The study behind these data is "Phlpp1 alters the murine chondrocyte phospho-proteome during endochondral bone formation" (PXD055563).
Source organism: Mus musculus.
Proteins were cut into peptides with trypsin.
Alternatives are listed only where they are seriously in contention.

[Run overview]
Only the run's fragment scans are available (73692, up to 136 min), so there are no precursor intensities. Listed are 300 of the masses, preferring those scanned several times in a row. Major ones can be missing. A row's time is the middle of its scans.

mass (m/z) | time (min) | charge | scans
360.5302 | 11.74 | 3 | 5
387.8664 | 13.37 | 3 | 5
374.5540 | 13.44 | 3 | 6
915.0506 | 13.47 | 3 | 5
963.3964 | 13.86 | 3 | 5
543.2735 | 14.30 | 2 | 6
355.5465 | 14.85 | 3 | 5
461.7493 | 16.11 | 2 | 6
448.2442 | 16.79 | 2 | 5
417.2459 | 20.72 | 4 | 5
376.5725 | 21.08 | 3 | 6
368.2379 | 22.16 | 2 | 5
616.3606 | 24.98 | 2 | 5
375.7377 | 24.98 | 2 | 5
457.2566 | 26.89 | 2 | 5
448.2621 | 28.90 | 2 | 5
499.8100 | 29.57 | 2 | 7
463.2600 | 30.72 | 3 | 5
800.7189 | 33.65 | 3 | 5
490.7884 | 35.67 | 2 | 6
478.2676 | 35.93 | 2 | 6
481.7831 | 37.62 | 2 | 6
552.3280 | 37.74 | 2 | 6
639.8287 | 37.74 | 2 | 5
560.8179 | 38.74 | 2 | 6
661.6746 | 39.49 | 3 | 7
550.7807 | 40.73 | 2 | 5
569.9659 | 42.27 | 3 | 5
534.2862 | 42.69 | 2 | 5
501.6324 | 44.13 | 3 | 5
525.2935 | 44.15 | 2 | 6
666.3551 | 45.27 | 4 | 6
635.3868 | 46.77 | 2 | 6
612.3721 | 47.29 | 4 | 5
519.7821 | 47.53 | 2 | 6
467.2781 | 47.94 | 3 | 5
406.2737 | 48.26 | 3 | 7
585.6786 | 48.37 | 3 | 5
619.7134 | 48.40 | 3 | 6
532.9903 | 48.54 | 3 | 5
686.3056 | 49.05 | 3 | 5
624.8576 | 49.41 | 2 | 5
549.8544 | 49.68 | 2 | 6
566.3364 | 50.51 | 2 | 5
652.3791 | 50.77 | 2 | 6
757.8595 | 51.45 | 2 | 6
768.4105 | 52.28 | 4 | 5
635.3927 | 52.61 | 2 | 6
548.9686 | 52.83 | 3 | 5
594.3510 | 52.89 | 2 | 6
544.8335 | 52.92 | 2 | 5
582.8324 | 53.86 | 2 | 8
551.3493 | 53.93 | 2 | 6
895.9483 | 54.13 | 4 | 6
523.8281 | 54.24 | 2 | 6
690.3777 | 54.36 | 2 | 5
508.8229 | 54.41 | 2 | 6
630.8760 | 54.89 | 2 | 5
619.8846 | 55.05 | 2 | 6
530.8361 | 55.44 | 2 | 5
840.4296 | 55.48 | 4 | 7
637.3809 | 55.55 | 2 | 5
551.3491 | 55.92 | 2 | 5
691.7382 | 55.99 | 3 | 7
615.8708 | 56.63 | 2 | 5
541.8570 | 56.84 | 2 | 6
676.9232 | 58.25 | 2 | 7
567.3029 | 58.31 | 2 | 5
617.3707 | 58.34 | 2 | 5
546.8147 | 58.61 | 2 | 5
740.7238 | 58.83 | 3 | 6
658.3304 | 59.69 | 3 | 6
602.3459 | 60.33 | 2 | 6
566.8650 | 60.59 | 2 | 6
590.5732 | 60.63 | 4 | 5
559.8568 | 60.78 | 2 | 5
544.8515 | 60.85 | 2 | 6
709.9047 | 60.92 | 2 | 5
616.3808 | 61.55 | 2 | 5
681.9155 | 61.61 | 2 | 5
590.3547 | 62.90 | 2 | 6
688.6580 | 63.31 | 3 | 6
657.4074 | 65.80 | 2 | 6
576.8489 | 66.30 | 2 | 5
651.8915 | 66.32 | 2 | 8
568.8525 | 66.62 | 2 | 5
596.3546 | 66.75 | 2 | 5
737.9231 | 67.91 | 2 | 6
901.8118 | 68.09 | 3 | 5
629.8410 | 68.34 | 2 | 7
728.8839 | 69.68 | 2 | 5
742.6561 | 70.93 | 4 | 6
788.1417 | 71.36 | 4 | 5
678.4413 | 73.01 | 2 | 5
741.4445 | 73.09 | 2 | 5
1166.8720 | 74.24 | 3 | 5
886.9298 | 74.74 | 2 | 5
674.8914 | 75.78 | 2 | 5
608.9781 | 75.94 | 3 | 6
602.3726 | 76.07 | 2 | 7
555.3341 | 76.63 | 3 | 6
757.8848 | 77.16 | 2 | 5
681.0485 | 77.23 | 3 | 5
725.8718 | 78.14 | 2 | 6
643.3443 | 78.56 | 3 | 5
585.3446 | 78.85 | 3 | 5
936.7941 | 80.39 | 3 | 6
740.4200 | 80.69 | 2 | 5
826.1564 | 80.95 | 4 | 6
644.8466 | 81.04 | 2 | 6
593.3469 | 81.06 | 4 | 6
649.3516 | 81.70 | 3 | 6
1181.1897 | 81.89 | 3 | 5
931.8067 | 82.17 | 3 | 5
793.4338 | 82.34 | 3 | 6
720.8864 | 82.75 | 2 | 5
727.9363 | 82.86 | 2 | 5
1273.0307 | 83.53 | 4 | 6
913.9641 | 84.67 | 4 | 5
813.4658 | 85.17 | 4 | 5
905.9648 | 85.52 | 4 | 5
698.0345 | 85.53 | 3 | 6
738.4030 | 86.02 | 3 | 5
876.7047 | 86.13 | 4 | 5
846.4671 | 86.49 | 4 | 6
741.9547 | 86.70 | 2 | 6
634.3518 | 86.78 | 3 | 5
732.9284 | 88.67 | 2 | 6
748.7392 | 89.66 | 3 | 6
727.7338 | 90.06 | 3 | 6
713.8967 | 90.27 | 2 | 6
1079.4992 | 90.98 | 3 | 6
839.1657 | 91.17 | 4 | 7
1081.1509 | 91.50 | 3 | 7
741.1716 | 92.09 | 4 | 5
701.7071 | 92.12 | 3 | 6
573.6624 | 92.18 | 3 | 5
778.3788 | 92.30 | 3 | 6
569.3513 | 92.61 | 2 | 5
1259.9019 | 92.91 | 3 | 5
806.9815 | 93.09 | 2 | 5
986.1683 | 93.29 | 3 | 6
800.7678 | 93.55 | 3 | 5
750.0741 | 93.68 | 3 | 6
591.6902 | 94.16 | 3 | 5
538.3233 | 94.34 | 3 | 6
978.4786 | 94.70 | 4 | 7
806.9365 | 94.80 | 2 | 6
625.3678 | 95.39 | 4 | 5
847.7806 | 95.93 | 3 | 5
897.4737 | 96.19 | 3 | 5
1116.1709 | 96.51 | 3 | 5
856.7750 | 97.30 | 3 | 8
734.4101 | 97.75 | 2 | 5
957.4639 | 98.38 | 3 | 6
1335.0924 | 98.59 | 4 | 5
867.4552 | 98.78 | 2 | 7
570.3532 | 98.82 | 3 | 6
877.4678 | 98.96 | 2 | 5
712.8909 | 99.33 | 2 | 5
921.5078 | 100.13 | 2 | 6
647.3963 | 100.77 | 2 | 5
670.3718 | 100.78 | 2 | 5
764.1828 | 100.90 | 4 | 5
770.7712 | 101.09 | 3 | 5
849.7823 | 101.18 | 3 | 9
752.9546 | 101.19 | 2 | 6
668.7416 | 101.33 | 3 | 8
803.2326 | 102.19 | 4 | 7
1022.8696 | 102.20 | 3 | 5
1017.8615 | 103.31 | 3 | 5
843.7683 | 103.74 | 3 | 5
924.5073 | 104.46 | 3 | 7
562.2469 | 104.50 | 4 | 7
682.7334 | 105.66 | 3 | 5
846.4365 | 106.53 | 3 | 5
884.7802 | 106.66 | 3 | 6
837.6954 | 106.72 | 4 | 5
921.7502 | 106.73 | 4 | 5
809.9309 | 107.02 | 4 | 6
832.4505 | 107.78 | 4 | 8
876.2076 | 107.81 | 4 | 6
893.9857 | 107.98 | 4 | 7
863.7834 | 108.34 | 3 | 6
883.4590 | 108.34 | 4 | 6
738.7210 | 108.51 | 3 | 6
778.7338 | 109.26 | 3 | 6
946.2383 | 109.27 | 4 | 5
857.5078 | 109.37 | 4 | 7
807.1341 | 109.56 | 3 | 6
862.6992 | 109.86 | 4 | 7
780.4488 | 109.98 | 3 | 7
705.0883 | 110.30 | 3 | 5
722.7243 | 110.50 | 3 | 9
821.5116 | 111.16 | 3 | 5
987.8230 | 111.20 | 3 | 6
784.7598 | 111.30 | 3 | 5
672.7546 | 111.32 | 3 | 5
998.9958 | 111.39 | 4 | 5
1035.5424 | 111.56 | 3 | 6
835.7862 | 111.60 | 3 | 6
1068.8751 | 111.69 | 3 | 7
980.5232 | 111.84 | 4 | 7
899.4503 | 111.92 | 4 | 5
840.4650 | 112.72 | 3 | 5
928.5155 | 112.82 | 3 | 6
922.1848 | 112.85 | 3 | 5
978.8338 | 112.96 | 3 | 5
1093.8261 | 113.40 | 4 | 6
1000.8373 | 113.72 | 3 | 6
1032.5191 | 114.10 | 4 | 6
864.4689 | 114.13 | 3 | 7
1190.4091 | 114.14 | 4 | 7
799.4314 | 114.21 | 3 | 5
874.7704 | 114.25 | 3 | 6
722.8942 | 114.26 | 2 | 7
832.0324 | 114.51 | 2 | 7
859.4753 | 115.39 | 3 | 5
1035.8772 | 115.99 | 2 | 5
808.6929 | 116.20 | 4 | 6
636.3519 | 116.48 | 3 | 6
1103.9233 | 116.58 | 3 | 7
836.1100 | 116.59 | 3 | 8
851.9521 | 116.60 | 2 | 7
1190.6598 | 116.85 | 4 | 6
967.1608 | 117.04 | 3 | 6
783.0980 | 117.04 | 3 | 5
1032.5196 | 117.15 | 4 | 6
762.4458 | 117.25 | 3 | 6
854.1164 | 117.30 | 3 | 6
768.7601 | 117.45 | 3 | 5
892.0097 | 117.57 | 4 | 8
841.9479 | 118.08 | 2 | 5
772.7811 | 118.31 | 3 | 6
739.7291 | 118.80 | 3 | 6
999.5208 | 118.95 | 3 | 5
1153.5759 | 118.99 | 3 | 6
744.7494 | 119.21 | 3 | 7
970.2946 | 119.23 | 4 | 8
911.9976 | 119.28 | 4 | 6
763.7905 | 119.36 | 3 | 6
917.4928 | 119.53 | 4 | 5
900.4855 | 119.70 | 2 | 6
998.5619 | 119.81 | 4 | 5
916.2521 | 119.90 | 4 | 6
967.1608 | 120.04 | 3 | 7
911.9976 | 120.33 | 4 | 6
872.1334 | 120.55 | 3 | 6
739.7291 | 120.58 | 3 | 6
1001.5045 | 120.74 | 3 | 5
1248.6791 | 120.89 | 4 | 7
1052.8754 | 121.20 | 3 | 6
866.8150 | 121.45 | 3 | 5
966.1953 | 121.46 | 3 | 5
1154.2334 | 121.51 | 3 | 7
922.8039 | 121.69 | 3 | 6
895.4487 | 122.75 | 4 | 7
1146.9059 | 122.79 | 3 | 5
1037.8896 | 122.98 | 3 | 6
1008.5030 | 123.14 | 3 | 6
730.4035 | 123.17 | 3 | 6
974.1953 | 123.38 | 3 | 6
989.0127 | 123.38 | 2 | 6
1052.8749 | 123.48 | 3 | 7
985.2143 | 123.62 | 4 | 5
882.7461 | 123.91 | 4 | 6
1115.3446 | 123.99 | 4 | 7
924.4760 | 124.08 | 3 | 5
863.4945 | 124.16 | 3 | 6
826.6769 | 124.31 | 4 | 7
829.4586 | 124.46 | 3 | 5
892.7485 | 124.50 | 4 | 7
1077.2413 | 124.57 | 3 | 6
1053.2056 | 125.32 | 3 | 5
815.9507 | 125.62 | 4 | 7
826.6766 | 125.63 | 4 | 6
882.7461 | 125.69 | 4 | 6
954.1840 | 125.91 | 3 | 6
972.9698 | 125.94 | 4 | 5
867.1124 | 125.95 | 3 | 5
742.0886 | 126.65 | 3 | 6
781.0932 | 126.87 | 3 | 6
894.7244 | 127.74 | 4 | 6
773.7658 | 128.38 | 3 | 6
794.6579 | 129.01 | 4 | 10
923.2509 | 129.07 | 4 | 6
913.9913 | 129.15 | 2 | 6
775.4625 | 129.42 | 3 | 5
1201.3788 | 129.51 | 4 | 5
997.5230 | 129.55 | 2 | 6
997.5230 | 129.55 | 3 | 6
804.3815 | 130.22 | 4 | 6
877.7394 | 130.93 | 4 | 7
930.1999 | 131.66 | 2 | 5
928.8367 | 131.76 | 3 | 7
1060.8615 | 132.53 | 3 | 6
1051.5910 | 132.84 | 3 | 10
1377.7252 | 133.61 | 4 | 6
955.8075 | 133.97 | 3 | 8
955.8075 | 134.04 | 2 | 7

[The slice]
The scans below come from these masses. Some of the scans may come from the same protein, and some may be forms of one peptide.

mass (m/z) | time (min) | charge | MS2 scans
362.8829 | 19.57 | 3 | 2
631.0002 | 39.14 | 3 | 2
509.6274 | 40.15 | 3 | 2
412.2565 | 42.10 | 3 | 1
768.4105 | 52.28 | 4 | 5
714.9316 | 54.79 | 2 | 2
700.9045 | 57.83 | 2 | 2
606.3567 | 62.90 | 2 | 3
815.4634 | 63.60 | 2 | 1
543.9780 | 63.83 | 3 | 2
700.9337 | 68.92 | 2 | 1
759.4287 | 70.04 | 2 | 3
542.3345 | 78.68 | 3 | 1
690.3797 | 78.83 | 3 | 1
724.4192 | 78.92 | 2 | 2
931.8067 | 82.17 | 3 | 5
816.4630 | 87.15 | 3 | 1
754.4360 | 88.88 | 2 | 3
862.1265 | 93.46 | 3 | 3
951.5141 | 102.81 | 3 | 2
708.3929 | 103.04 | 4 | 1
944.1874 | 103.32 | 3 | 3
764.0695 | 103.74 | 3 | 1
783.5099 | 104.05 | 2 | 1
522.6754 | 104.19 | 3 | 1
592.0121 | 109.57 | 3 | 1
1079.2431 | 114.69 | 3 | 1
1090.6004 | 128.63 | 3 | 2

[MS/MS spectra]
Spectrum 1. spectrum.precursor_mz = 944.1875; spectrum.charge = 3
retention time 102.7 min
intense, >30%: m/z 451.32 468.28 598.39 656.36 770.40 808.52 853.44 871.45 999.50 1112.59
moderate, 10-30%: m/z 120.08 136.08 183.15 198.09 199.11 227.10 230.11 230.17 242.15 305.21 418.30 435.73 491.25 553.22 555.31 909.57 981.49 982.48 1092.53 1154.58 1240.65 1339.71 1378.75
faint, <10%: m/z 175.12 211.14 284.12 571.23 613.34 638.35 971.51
Best hit: [+304.2071]-YSTNTQIQVLPEGGETPIFK[+304.2071]
Confidence in the match: confident, 99%
Next best: none in contention
Ions assigned:
Imm-F	120.08
Imm-Y	136.08
int LP-CO	183.15
int TP	199.11
int LP	211.14
int PE	227.10
int TQ	230.11
int QI	242.15
int PEG	284.12
intact tag	305.21
y1	451.32
b1	468.28
b2	555.31
int PEGGET	571.23
y2	598.39
b3-H2O	638.35
b3	656.36
b4	770.40
y4	808.52
b5-H2O	853.44
b5	871.45
y5	909.57
a6	971.51
b6-H2O	981.49
b6-NH3	982.48
b6	999.50
b7	1112.59
b8	1240.65
b9	1339.71
y10	1378.75

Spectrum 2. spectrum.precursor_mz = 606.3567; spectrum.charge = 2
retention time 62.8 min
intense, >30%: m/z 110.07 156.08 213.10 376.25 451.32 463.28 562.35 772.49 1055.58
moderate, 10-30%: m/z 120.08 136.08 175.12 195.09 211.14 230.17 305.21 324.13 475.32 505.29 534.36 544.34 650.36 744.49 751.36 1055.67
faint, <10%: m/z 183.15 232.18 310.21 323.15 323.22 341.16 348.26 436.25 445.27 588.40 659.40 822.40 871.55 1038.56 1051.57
Best hit: [+304.2071]-ASVPLVQGH
Confidence in the match: confident, 99%
Next best: none in contention
Ions assigned:
Imm-H	110.07
y1	156.08
int PL-CO	183.15
y2-H2O	195.09
int PL	211.14
y2	213.10
intact tag	305.21
int VPL	310.21
y3-H2O	323.15
y3-NH3	324.13
y3	341.16
a1	348.26
b1	376.25
b2-H2O	445.27
b2	463.28
a3	534.36
b3-H2O	544.34
b3	562.35
y6	650.36
b4	659.40
a5	744.49
b5	772.49
b6	871.55

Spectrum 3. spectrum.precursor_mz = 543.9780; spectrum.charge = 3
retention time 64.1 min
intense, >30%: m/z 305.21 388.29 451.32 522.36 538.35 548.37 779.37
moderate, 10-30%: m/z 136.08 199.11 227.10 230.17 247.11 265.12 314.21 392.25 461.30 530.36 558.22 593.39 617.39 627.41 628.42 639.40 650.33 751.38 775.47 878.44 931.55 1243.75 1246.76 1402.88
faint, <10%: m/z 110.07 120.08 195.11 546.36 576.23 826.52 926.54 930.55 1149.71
Best hit: [+304.2071]-TEDEVLTSK[+304.2071]
Confidence in the match: confident, 99%
Next best: none in contention
Ions assigned:
intact tag	305.21
y1	451.32
y2	538.35
y3	639.40
b3	650.33
a4	751.38
b4	779.37
b5	878.44

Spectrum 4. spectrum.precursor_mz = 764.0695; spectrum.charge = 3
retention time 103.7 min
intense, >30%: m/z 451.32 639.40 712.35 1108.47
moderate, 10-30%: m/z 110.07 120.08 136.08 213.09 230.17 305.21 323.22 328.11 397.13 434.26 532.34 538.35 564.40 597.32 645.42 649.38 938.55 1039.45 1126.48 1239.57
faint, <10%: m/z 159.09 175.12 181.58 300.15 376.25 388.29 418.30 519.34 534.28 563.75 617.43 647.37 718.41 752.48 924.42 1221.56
Best hit: [+304.2071]-EYDPDDSLIGEITSK[+304.2071]
Confidence in the match: confident, 99%
Next best: none in contention
Ions assigned:
Imm-Y	136.08
int DP	213.09
int IGE	300.15
intact tag	305.21
int DPD	328.11
b1	434.26
y1	451.32
y2	538.35
b2	597.32
y3	639.40
b3	712.35
y4	752.48
b5	924.42
y6	938.55
b6	1039.45
b7-H2O	1108.47
b7	1126.48
b8-H2O	1221.56
b8	1239.57

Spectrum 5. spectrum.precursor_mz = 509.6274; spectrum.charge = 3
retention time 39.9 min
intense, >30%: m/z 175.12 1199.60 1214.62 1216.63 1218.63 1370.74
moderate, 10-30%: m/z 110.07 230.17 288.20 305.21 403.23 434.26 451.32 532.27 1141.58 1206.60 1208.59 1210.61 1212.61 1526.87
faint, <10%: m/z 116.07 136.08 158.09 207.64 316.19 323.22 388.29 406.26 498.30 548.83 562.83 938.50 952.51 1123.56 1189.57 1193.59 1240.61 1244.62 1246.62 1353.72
Best hit: [+304.2071]-EK[+304.2071]EELDR
Confidence in the match: leaning, 75%
Next best: [+304.2071]-EK[+304.2071]EEIDR [doubtful, 20%]
The sequence fits with Ile and with Leu.
Ions assigned (first sequence):
y1-NH3	158.09
y1	175.12
intact tag	305.21
y3	403.23
a1	406.26
b1	434.26
b3 2+	498.30
y4	532.27
b4 2+	562.83
parent	1526.87

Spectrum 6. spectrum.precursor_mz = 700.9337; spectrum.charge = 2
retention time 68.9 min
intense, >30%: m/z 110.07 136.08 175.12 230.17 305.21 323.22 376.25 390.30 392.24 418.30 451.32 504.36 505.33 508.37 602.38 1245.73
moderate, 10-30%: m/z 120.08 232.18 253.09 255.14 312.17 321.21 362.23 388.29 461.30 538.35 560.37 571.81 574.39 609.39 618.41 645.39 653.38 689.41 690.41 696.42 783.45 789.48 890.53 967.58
Best hit: [+304.2071]-LSLSSGTK[+304.2071]
Confidence in the match: confident, 99%
Next best: none in contention
Ions assigned:
intact tag	305.21
a1	390.30
b1	418.30
y1	451.32
b2	505.33
y3	609.39
b3	618.41
y4	696.42
y5	783.45

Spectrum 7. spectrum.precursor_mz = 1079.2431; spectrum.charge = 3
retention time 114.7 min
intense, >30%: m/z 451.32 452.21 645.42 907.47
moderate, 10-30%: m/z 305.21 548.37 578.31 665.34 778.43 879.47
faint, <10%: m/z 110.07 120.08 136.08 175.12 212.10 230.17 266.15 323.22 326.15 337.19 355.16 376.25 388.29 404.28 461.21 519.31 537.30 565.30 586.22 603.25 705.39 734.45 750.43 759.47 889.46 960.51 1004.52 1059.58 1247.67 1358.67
Best hit: [+304.2071]-ASDSLEPPAADLFTGVLPNNYNPPK[+304.2071]
Confidence in the match: confident, 99%
Next best: none in contention
Ions assigned:
Imm-F	120.08
Imm-Y	136.08
int PN	212.10
int PPA	266.15
intact tag	305.21
int PNN	326.15
int PPAA	337.19
int PAAD	355.16
b1	376.25
y1	451.32
int PPAAD	452.21
y2	548.37
int PPAADL	565.30
b3	578.31
int PNNYN	603.25
y3	645.42
b4	665.34
a5	750.43
y4	759.47
b5	778.43
a6	879.47
b6-H2O	889.46
b6	907.47
b7	1004.52
y8	1247.67
b11	1358.67

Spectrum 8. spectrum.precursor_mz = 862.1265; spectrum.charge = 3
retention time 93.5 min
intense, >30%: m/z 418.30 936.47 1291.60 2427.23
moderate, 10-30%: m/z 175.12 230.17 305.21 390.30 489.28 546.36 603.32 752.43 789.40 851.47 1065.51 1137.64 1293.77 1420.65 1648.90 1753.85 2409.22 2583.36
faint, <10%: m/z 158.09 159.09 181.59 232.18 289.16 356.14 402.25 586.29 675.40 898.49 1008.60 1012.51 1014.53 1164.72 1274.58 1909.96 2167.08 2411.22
Best hit: [+304.2071]-IQEGK[+304.2071]EPEEFWNSLGGR
Confidence in the match: confident, 99%
Next best: none in contention
Ions assigned:
y1-NH3	158.09
Imm-W	159.09
y1	175.12
y3	289.16
intact tag	305.21
int EPE	356.14
a1	390.30
y4	402.25
b1	418.30
y5	489.28
b2	546.36
y6-NH3	586.29
y6	603.32
b3	675.40
y7	789.40
b10 2+	898.49
y8	936.47
y9	1065.51
b5	1164.72
y11-NH3	1274.58
y11	1291.60
b6	1293.77
y12	1420.65
b9	1648.90
y14	1909.96
y16	2167.08

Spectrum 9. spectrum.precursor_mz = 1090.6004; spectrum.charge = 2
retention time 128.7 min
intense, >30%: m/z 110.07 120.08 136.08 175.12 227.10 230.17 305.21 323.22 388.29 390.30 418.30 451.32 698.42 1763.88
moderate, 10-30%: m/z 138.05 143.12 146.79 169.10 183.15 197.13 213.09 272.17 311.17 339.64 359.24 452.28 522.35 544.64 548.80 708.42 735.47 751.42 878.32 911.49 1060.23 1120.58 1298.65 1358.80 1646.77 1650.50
Best hit: no reliable match

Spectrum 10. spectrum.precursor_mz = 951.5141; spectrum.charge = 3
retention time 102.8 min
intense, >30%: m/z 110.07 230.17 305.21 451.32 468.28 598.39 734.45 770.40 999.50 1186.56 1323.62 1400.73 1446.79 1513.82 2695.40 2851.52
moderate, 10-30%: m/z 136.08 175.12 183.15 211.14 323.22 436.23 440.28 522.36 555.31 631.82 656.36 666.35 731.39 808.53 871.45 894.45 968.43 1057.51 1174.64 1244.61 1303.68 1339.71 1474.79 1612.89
Compared with scan 1, the neutral mass is about 21.98 Da heavier. Shared peaks include scan 1's b3, b4, b5, b6, b9, y1, y2 and y4. Shifted by that mass: that scan's y10 to 1400.73.
Best hit: [+304.2071]-YSTNTQIQVLPEGGETPIFK[+304.2071] plus a sodium ion in place of a proton (+21.982 Da), site not determined
Confidence in the match: fairly confident, 90%
Next best: none in contention
Ions assigned:
Imm-Y	136.08
int LP-CO	183.15
int LP	211.14
intact tag	305.21
a1	440.28
y1	451.32
b1	468.28
b2	555.31
y2	598.39
b3	656.36
b4	770.40
y4	808.53
b5	871.45
b6	999.50
y8	1174.64
y9	1303.68
b9	1339.71
y10	1400.73
y11	1513.82
y12	1612.89

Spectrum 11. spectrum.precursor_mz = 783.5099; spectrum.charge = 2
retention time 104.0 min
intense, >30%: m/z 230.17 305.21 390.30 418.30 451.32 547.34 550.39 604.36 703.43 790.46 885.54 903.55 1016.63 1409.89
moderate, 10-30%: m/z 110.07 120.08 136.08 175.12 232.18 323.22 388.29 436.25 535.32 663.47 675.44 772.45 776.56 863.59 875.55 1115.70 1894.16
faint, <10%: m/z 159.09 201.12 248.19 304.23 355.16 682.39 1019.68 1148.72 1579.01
Best hit: [+304.2071]-IEGVSLLVK[+304.2071]
Confidence in the match: confident, 99%
Next best: none in contention
Ions assigned:
int SL	201.12
intact tag	305.21
a1	390.30
b1	418.30
y1	451.32
b2	547.34
y2	550.39
b3	604.36
y3	663.47
a4	675.44
b4	703.43
b5-H2O	772.45
y4	776.56
b5	790.46
y5	863.59
a6	875.55
b6-H2O	885.54
b6	903.55
b7	1016.63
y7	1019.68
b8	1115.70
y8	1148.72

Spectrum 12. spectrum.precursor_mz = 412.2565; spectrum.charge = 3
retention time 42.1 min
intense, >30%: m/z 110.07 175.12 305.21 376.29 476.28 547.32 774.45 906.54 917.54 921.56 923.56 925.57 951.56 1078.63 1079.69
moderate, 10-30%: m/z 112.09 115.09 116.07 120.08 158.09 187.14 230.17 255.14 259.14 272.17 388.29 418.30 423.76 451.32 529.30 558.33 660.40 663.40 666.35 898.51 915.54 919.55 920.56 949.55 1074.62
Best hit: [+304.2071]-RNLASITR
Confidence in the match: confident, 99%
Next best: none in contention
Ions assigned:
Imm-R-NH3	112.09
y1-NH3	158.09
y1	175.12
y2-NH3	259.14
intact tag	305.21
b5 2+	423.76
y4	476.28
y5-H2O	529.30
y5	547.32
b2-NH3	558.33
y6	660.40
y7	774.45

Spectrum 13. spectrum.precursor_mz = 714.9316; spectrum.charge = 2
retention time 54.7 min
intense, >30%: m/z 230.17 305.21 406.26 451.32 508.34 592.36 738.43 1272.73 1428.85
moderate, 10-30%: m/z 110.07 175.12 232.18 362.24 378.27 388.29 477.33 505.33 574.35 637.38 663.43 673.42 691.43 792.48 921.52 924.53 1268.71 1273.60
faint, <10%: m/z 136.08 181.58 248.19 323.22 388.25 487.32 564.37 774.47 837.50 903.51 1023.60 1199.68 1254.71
Best hit: [+304.2071]-TVSVTEGK[+304.2071]
Confidence in the match: confident, 99%
Next best: none in contention
Ions assigned:
intact tag	305.21
a1	378.27
b1	406.26
y1	451.32
a2	477.33
b2-H2O	487.32
b2	505.33
y2	508.34
a3	564.37
b3-H2O	574.35
b3	592.36
y3	637.38
a4	663.43
b4-H2O	673.42
b4	691.43
y4	738.43
b5-H2O	774.47
b5	792.48
y5	837.50
b6-H2O	903.51
b6	921.52
y6	924.53
y7	1023.60
parent	1428.85

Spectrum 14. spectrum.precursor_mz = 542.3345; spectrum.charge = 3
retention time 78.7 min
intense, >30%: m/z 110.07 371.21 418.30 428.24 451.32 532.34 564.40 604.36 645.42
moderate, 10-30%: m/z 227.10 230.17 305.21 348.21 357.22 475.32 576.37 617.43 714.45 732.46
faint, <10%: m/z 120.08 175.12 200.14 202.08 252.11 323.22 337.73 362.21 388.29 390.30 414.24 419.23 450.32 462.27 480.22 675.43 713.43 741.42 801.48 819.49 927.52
Best hit: [+304.2071]-LNLSSNQLK[+304.2071]
Confidence in the match: confident, 99%
Next best: none in contention
Ions assigned:
int SN	202.08
intact tag	305.21
a1	390.30
b1	418.30
y1	451.32
b2	532.34
y2	564.40
a3	617.43
b3	645.42
y3-NH3	675.43
b4-H2O	714.45
b4	732.46
b5-H2O	801.48
b5	819.49

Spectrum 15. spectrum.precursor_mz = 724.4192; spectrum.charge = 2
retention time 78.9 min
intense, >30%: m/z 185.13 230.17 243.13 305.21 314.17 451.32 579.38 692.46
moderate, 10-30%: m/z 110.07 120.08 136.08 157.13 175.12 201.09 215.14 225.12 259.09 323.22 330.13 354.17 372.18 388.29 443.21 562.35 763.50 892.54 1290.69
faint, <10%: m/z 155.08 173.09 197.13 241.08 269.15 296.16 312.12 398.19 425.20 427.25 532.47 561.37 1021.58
Best hit: LAELEEALQK[+304.2071]
Confidence in the match: confident, 99%
Next best: none in contention
Ions assigned:
a2	157.13
int AE-CO	173.09
b2	185.13
int AE	201.09
int EL-CO	215.14
int EL-H2O	225.12
int EE-H2O	241.08
int EL	243.13
int EE	259.09
b3-H2O	296.16
intact tag	305.21
int EEA-H2O	312.12
b3	314.17
int EEA	330.13
int ELE-H2O	354.17
int ELE	372.18
b4	427.25
int AELE	443.21
y1	451.32
y2-H2O	561.37
y2-NH3	562.35
y2	579.38
y3	692.46
y4	763.50
y5	892.54
y6	1021.58

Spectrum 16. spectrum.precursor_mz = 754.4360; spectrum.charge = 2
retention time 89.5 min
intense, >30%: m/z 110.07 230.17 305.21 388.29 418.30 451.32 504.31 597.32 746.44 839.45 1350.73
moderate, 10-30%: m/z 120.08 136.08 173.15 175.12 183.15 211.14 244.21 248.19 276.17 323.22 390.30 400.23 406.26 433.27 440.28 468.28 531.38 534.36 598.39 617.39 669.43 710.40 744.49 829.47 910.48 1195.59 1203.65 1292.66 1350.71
Best hit: [+304.2071]-YELEAFK[+304.2071]
Confidence in the match: confident, 99%
Next best: none in contention
Ions assigned:
Imm-F	120.08
Imm-Y	136.08
intact tag	305.21
a1	440.28
y1	451.32
b1	468.28
b2	597.32
y2	598.39
y3	669.43
b3	710.40
b4	839.45
b5	910.48

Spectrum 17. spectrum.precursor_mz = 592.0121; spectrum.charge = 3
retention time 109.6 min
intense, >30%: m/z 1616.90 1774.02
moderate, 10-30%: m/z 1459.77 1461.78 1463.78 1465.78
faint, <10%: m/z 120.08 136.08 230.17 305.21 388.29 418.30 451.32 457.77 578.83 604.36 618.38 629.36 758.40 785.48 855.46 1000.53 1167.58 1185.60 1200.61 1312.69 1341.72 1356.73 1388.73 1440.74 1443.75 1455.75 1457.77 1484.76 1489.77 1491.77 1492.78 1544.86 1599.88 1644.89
Best hit: [+304.2071]-LAELEEALQK[+304.2071] with a sodium ion in place of a proton (+21.982 Da); the site is not settled
Confidence in the match: doubtful, 30%
Next best: none in contention
Ions assigned:
intact tag	305.21
b1	418.30
y1	451.32
y5 2+	457.77
y7 2+	578.83
b3	618.38
y9	1356.73
parent	1774.02

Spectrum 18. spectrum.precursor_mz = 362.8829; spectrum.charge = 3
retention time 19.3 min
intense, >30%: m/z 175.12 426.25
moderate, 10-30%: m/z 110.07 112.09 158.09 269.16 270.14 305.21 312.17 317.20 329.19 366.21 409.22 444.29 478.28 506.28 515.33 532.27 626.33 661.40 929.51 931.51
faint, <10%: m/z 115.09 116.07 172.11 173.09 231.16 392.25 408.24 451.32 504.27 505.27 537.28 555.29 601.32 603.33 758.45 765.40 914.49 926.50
Best hit: [+304.2071]-RAEPPGR
Confidence in the match: confident, 99%
Next best: none in contention
Ions assigned:
Imm-R-NH3	112.09
y1-NH3	158.09
y1	175.12
b1 2+	231.16
intact tag	305.21
y3-NH3	312.17
y3	329.19
y4-H2O	408.24
y4-NH3	409.22
y4	426.25
b2-NH3	515.33
y5-H2O	537.28
y5	555.29
y6	626.33
b3	661.40
b4	758.45

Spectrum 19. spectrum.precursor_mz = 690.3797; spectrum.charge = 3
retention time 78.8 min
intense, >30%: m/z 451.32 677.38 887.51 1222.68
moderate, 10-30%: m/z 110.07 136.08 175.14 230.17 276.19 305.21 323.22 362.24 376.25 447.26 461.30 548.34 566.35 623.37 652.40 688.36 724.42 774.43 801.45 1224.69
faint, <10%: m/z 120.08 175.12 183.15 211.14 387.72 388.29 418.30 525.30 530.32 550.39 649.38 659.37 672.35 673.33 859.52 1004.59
Best hit: [+304.2071]-GVSEPLLETDTGDK[+304.2071]
Confidence in the match: confident, 99%
Next best: none in contention
Ions assigned:
int PL-CO	183.15
int PL	211.14
intact tag	305.21
b1	362.24
y1	451.32
b2	461.30
b3-H2O	530.32
b3	548.34
y2	566.35
y3	623.37
a4	649.38
b4-H2O	659.37
b4	677.38
y10-NH3 2+	688.36
y4	724.42
b5	774.43
a6	859.52
b6	887.51

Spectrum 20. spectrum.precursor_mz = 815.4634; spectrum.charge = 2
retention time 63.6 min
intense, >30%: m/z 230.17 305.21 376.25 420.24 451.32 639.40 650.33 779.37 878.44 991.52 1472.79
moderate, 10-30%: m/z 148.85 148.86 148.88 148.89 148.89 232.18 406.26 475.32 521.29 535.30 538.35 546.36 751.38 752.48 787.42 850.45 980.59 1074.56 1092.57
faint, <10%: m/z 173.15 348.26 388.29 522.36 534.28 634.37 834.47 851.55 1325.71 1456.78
Same neutral mass as scan 3, in a different charge state. Shared peaks include that scan's b3, b4, b5, y1, y2 and y3.
Best hit: [+304.2071]-TEDEVLTSK[+304.2071]
Confidence in the match: confident, 99%
Next best: none in contention
Ions assigned:
intact tag	305.21
b1	406.26
y1	451.32
b2	535.30
y2	538.35
y3	639.40
b3	650.33
a4	751.38
y4	752.48
b4	779.37
a5	850.45
y5	851.55
b5	878.44
y6	980.59
b6	991.52
b7-H2O	1074.56
b7	1092.57

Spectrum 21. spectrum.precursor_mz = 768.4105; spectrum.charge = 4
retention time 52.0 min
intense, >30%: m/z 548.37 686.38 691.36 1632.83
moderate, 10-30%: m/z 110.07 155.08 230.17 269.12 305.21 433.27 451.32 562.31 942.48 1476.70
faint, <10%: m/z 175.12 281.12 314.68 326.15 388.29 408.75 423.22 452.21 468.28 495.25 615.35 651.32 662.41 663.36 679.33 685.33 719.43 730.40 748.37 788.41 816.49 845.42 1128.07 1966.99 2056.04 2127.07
Best hit: [+304.2071]-QEEPPPGPQRPDPPASAAAGPGNPK[+304.2071]
Confidence in the match: confident, 98%
Next best: none in contention
Ions assigned:
int PG	155.08
int PGN	269.12
intact tag	305.21
int GPGN	326.15
y5 2+	408.75
b1	433.27
y1	451.32
int PPASAA	495.25
y2	548.37
b2	562.31
y3	662.41
a3	663.36
b3	691.36
y4	719.43
b4	788.41
y5	816.49
b20 2+	1128.07
b12	1632.83
b16-H2O	1966.99
b17	2056.04
b18	2127.07

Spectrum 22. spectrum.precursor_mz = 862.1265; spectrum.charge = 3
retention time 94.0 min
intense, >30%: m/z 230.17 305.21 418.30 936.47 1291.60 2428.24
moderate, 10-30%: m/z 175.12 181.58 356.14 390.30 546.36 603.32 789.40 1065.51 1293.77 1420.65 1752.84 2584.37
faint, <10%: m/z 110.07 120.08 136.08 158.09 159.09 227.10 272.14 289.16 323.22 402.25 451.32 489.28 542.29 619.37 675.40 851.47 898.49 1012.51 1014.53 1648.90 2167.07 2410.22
The same precursor as scan 8. The peaks in common include that scan's y5, y6, y7, y8, y9, y11, y12 and y16.
Best hit: [+304.2071]-IQEGK[+304.2071]EPEEFWNSLGGR
Confidence in the match: confident, 99%
Next best: none in contention
Ions assigned:
Imm-F	120.08
y1-NH3	158.09
Imm-W	159.09
y1	175.12
int EP	227.10
y3-NH3	272.14
y3	289.16
intact tag	305.21
int EPE	356.14
a1	390.30
y4	402.25
b1	418.30
y5	489.28
b2	546.36
y6	603.32
int EGK[+304.2071]	619.37
b3	675.40
y7	789.40
b10 2+	898.49
y8	936.47
y9	1065.51
y11	1291.60
b6	1293.77
y12	1420.65
b9	1648.90
y16	2167.07
parent	2584.37

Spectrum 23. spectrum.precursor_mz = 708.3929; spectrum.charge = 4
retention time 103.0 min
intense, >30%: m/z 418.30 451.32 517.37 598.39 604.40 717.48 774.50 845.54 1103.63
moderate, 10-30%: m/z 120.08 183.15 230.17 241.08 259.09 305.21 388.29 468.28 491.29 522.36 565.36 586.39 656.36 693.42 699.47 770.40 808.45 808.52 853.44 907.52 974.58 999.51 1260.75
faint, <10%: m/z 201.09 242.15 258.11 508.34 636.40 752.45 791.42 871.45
The same neutral mass as scan 1, at another charge and at about the same time. Recurring here: scan 1's b1, b3, b4, b5, b6, y1, y2 and y4.
Best hit: [+304.2071]-YSTNTQIQVLPEGGETPIFK[+304.2071]
Confidence in the match: fairly confident, 90%
Next best: none in contention
Ions assigned:
Imm-F	120.08
intact tag	305.21
y1	451.32
b1	468.28
y2	598.39
b3	656.36
b4	770.40
y4	808.52
b5-H2O	853.44
b5	871.45
y14-H2O 2+	907.52
b6	999.51
Likely co-fragmented peptide: [+304.2071]-LVSIGAEEIVDGNAK[+304.2071], charge 3, m/z 708.41; its peaks: b2 517.37, y2 522.36, b3 604.40, y3 636.40, y4 693.42, b4 717.48, b5 774.50, y5 808.45, b6 845.54, b7 974.58, b8 1103.63

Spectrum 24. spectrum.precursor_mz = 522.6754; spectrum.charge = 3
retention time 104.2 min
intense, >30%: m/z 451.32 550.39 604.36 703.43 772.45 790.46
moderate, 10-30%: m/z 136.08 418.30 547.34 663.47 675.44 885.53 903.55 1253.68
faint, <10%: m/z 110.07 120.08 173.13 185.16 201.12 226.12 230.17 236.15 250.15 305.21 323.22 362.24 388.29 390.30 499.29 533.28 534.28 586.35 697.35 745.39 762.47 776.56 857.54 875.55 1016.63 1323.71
The same neutral mass as scan 11, at another charge and at about the same time. Recurring here: that scan's b4, b5, b6, b7, y1, y2, y3 and y4.
Best hit: [+304.2071]-IEGVSLLVK[+304.2071]
Confidence in the match: confident, 99%
Next best: none in contention
Ions assigned:
int SL-CO	173.13
int SL	201.12
intact tag	305.21
a1	390.30
b1	418.30
y1	451.32
b2	547.34
y2	550.39
b3-H2O	586.35
b3	604.36
y3	663.47
a4	675.44
b4	703.43
a5	762.47
b5-H2O	772.45
y4	776.56
b5	790.46
a6	875.55
b6-H2O	885.53
b6	903.55
b7	1016.63

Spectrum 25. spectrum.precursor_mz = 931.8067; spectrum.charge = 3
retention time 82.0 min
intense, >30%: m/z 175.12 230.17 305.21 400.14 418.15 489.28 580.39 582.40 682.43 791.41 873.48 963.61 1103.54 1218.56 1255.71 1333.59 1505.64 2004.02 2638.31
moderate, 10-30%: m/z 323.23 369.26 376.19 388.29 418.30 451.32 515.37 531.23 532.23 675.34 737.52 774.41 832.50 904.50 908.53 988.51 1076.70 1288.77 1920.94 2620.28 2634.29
Best hit: [+304.2071]-K[+304.2071]PELPDGDN[+0.9840]DDDVVADISNR
Confidence in the match: confident, 99%
Next best: none in contention
Ions assigned:
y1	175.12
intact tag	305.21
b1 2+	369.26
y3	376.19
y4	489.28
y6	675.34
b1	737.52
y7	774.41
y8	873.48
b3	963.61
y9	988.51
b4	1076.70
y10	1103.54
y11	1218.56
b6	1288.77
y12	1333.59
y14	1505.64
b12	1920.94

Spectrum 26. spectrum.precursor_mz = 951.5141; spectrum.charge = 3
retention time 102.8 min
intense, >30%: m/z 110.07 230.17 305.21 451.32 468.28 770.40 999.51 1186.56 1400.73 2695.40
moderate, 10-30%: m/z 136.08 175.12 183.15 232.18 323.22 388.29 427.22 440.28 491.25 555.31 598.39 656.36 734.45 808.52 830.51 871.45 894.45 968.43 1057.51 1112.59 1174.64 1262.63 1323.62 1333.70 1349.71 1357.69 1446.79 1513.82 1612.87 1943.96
Same precursor as scan 10 and at about the same time. Recurring here: that scan's b6, y1, y2, y4, y8, y10, y11 and y12.
Best hit: [+304.2071]-YSTNTQIQVLPEGGETPIFK[+304.2071], carrying a sodium ion in place of a proton (+21.982 Da) at an undetermined site
Confidence in the match: fairly confident, 90%
Next best: none in contention
Ions assigned:
Imm-Y	136.08
intact tag	305.21
a1	440.28
y1	451.32
b1	468.28
b2	555.31
y2	598.39
b3	656.36
b4	770.40
y4	808.52
b5	871.45
b6	999.51
b7	1112.59
y8	1174.64
y10	1400.73
y11	1513.82
y12	1612.87
b15	1943.96

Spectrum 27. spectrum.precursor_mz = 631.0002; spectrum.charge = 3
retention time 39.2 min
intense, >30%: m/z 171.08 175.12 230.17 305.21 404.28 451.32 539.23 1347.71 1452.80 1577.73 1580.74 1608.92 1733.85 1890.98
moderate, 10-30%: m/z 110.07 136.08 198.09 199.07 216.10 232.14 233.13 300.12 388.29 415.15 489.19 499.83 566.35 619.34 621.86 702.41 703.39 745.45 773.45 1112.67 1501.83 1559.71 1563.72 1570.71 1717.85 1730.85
Best hit: [+304.2071]-EK[+304.2071]EELDRGC[+47.9847]R
Confidence in the match: tentative, 40%
Next best: none in contention
Ions assigned:
y1	175.12
intact tag	305.21
y4	539.23
parent	1890.98

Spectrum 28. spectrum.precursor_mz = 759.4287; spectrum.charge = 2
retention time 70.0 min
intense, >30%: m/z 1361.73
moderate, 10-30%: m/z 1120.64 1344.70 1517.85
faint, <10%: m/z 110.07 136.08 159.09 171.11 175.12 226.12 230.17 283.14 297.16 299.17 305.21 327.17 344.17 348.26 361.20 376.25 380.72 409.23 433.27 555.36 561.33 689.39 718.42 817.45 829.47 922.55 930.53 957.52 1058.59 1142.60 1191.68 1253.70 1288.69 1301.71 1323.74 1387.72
Best hit: [+304.2071]-AGQQAGLQVWR
Confidence in the match: confident, 99%
Next best: none in contention
Ions assigned:
Imm-W	159.09
y1	175.12
int GLQ	299.17
intact tag	305.21
y2-NH3	344.17
a1	348.26
y2	361.20
b1	376.25
b2	433.27
b3	561.33
b4	689.39
b6	817.45
y7	829.47
b7	930.53
y8	957.52
b8	1058.59
y10	1142.60
parent	1517.85

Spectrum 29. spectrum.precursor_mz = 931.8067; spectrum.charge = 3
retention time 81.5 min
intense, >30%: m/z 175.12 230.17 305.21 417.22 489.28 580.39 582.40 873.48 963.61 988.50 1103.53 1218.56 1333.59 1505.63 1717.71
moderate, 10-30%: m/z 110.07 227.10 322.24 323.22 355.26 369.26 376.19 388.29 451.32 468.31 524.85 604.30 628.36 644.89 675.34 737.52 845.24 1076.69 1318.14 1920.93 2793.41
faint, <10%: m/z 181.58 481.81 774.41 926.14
The same precursor as scan 25. Shared peaks include scan 25's y6, y7, y8, y9, y10, y11, y12 and y14.
Best hit: [+304.2071]-K[+304.2071]PELPDGDN[+0.9840]DDDVVADISNR
Confidence in the match: confident, 99%
Next best: none in contention
Ions assigned:
y1	175.12
int PE	227.10
intact tag	305.21
b1 2+	369.26
y3	376.19
y4	489.28
y5	604.30
b6 2+	644.89
y6	675.34
b1	737.52
y7	774.41
y8	873.48
parent-NH3 3+	926.14
b3	963.61
y9	988.50
b4	1076.69
y10	1103.53
y11	1218.56
y12	1333.59
y14	1505.63
y16	1717.71
b12	1920.93
parent	2793.41

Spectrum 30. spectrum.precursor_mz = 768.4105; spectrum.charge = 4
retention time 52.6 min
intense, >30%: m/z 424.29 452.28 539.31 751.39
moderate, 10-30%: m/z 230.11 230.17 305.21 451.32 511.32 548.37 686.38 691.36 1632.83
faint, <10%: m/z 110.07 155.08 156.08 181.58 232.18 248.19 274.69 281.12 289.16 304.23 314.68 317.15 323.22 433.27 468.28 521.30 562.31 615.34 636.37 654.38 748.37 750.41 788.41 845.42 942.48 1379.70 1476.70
The same precursor as scan 21. Recurring here: that scan's b1, b2, b3, b4, b12, y1 and y2.
Best hit: [+304.2071]-QEEPPPGPQRPDPPASAAAGPGNPK[+304.2071]
Confidence in the match: fairly confident, 90%
Next best: none in contention
Ions assigned:
y2 2+	274.69
intact tag	305.21
b1	433.27
y1	451.32
y2	548.37
b2	562.31
b3	691.36
b4	788.41
b12	1632.83

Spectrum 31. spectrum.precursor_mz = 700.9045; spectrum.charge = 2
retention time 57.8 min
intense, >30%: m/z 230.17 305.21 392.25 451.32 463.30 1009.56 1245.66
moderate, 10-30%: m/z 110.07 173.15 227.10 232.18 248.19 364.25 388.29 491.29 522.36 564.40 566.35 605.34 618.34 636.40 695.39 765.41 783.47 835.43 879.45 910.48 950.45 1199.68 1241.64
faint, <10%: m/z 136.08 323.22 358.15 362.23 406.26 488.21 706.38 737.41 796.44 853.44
Best hit: [+304.2071]-SPEFNAK[+304.2071]
Confidence in the match: confident, 99%
Next best: none in contention
Ions assigned:
intact tag	305.21
a1	364.25
b1	392.25
y1	451.32
int PEFN	488.21
y2	522.36
b3	618.34
y3	636.40
a4	737.41
b4	765.41
y4	783.47
b5	879.45
y6	1009.56

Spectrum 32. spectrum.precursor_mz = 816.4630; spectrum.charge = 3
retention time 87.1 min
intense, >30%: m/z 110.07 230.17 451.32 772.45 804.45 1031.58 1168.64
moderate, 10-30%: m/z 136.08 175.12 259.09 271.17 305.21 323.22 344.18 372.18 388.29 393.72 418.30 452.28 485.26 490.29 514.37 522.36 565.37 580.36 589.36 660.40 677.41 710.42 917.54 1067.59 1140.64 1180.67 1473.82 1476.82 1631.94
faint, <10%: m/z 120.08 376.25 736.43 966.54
Best hit: [+304.2071]-AGGVASGLNHVLTN[+0.9840]DLTAK[+304.2071]
Confidence in the match: fairly confident, 90%
Next best: none in contention
Ions assigned:
Imm-H	110.07
intact tag	305.21
b1	376.25
y1	451.32
b3	490.29
y2	522.36
b4	589.36
b5	660.40
b7	804.45
b8	917.54
y6	966.54
b9	1031.58
y7	1067.59
a10	1140.64
b10	1168.64
y8	1180.67

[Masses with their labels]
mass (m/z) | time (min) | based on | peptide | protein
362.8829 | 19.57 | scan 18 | [+304.2071]-RAEPPGR | Trir
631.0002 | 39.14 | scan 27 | [+304.2071]-EK[+304.2071]EELDRGC[+47.9847]R (only a guess) | Cdc37, if the peptide is right
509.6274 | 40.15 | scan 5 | [+304.2071]-EK[+304.2071]EELDR (I or L uncertain) | Cdc37 (or a close relative)
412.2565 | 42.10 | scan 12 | [+304.2071]-RNLASITR | Scin
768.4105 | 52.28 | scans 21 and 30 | [+304.2071]-QEEPPPGPQRPDPPASAAAGPGNPK[+304.2071] | Trir
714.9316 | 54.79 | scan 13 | [+304.2071]-TVSVTEGK[+304.2071] | Ptgfrn
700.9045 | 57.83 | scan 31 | [+304.2071]-SPEFNAK[+304.2071] | Man2b1
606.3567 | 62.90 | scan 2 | [+304.2071]-ASVPLVQGH | Plpbp
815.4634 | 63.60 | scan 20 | [+304.2071]-TEDEVLTSK[+304.2071] | Trir
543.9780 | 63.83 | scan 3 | [+304.2071]-TEDEVLTSK[+304.2071] | Trir
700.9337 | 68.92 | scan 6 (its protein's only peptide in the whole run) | [+304.2071]-LSLSSGTK[+304.2071] | Ppp4r3a (rests on one peptide)
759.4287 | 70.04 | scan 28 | [+304.2071]-AGQQAGLQVWR | Scin
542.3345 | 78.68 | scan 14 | [+304.2071]-LNLSSNQLK[+304.2071] | Lrrc40
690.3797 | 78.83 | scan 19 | [+304.2071]-GVSEPLLETDTGDK[+304.2071] | Man2b1
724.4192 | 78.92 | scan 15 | LAELEEALQK[+304.2071] | KRT5 of Homo sapiens (or a close relative), a contaminant
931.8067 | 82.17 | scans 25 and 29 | [+304.2071]-K[+304.2071]PELPDGDN[+0.9840]DDDVVADISNR | Scin
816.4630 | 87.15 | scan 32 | [+304.2071]-AGGVASGLNHVLTN[+0.9840]DLTAK[+304.2071] | Scin
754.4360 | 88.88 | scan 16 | [+304.2071]-YELEAFK[+304.2071] | Cdc37
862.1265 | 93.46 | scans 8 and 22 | [+304.2071]-IQEGK[+304.2071]EPEEFWNSLGGR | Scin
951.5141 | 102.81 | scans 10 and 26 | [+304.2071]-YSTNTQIQVLPEGGETPIFK[+304.2071] plus a sodium ion in place of a proton (+21.982 Da), site not determined | Scin
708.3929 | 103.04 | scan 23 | [+304.2071]-YSTNTQIQVLPEGGETPIFK[+304.2071] | Scin
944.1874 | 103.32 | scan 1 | [+304.2071]-YSTNTQIQVLPEGGETPIFK[+304.2071] | Scin
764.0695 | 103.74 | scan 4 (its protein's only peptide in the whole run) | [+304.2071]-EYDPDDSLIGEITSK[+304.2071] | Tyw1 (rests on one peptide)
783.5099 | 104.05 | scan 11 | [+304.2071]-IEGVSLLVK[+304.2071] | Rpl7l1
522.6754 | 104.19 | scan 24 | [+304.2071]-IEGVSLLVK[+304.2071] | Rpl7l1
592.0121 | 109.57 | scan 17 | [+304.2071]-LAELEEALQK[+304.2071] with a sodium ion in place of a proton (+21.982 Da) (unlocalised) (only a guess) | KRT5 of Homo sapiens (or a close relative), a contaminant, if the peptide is right
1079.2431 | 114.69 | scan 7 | [+304.2071]-ASDSLEPPAADLFTGVLPNNYNPPK[+304.2071] | Man2b1
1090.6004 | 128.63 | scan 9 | not assigned | -

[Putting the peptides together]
- Scans 1, 8, 10, 12, 22, 23, 25, 26, 28, 29 and 32: 6 peptides of Scinderin (Scin, Q60604). These scans cover residues 13-23, 119-137, 227-246, 322-341, 517-524 and 580-596 of its 715 residues.
- Scans 3, 18, 20, 21 and 30: 3 peptides of Telomerase RNA component interacting RNase (Trir, Q9D735). These scans cover residues 7-13, 77-101 and 135-143 of its 173 residues.
- Scans 5 and 16: 2 peptides of Hsp90 co-chaperone Cdc37 (Cdc37, Q61081). These scans cover residues 46-52 and 255-261 of its 379 residues. 1 of the peptides could also come from a close relative. Scan 27 may belong here too.
- Scans 7, 19 and 31: 3 peptides of Lysosomal alpha-mannosidase (Man2b1, O09159). These scans cover residues 241-265, 284-290 and 825-838 of its 1013 residues.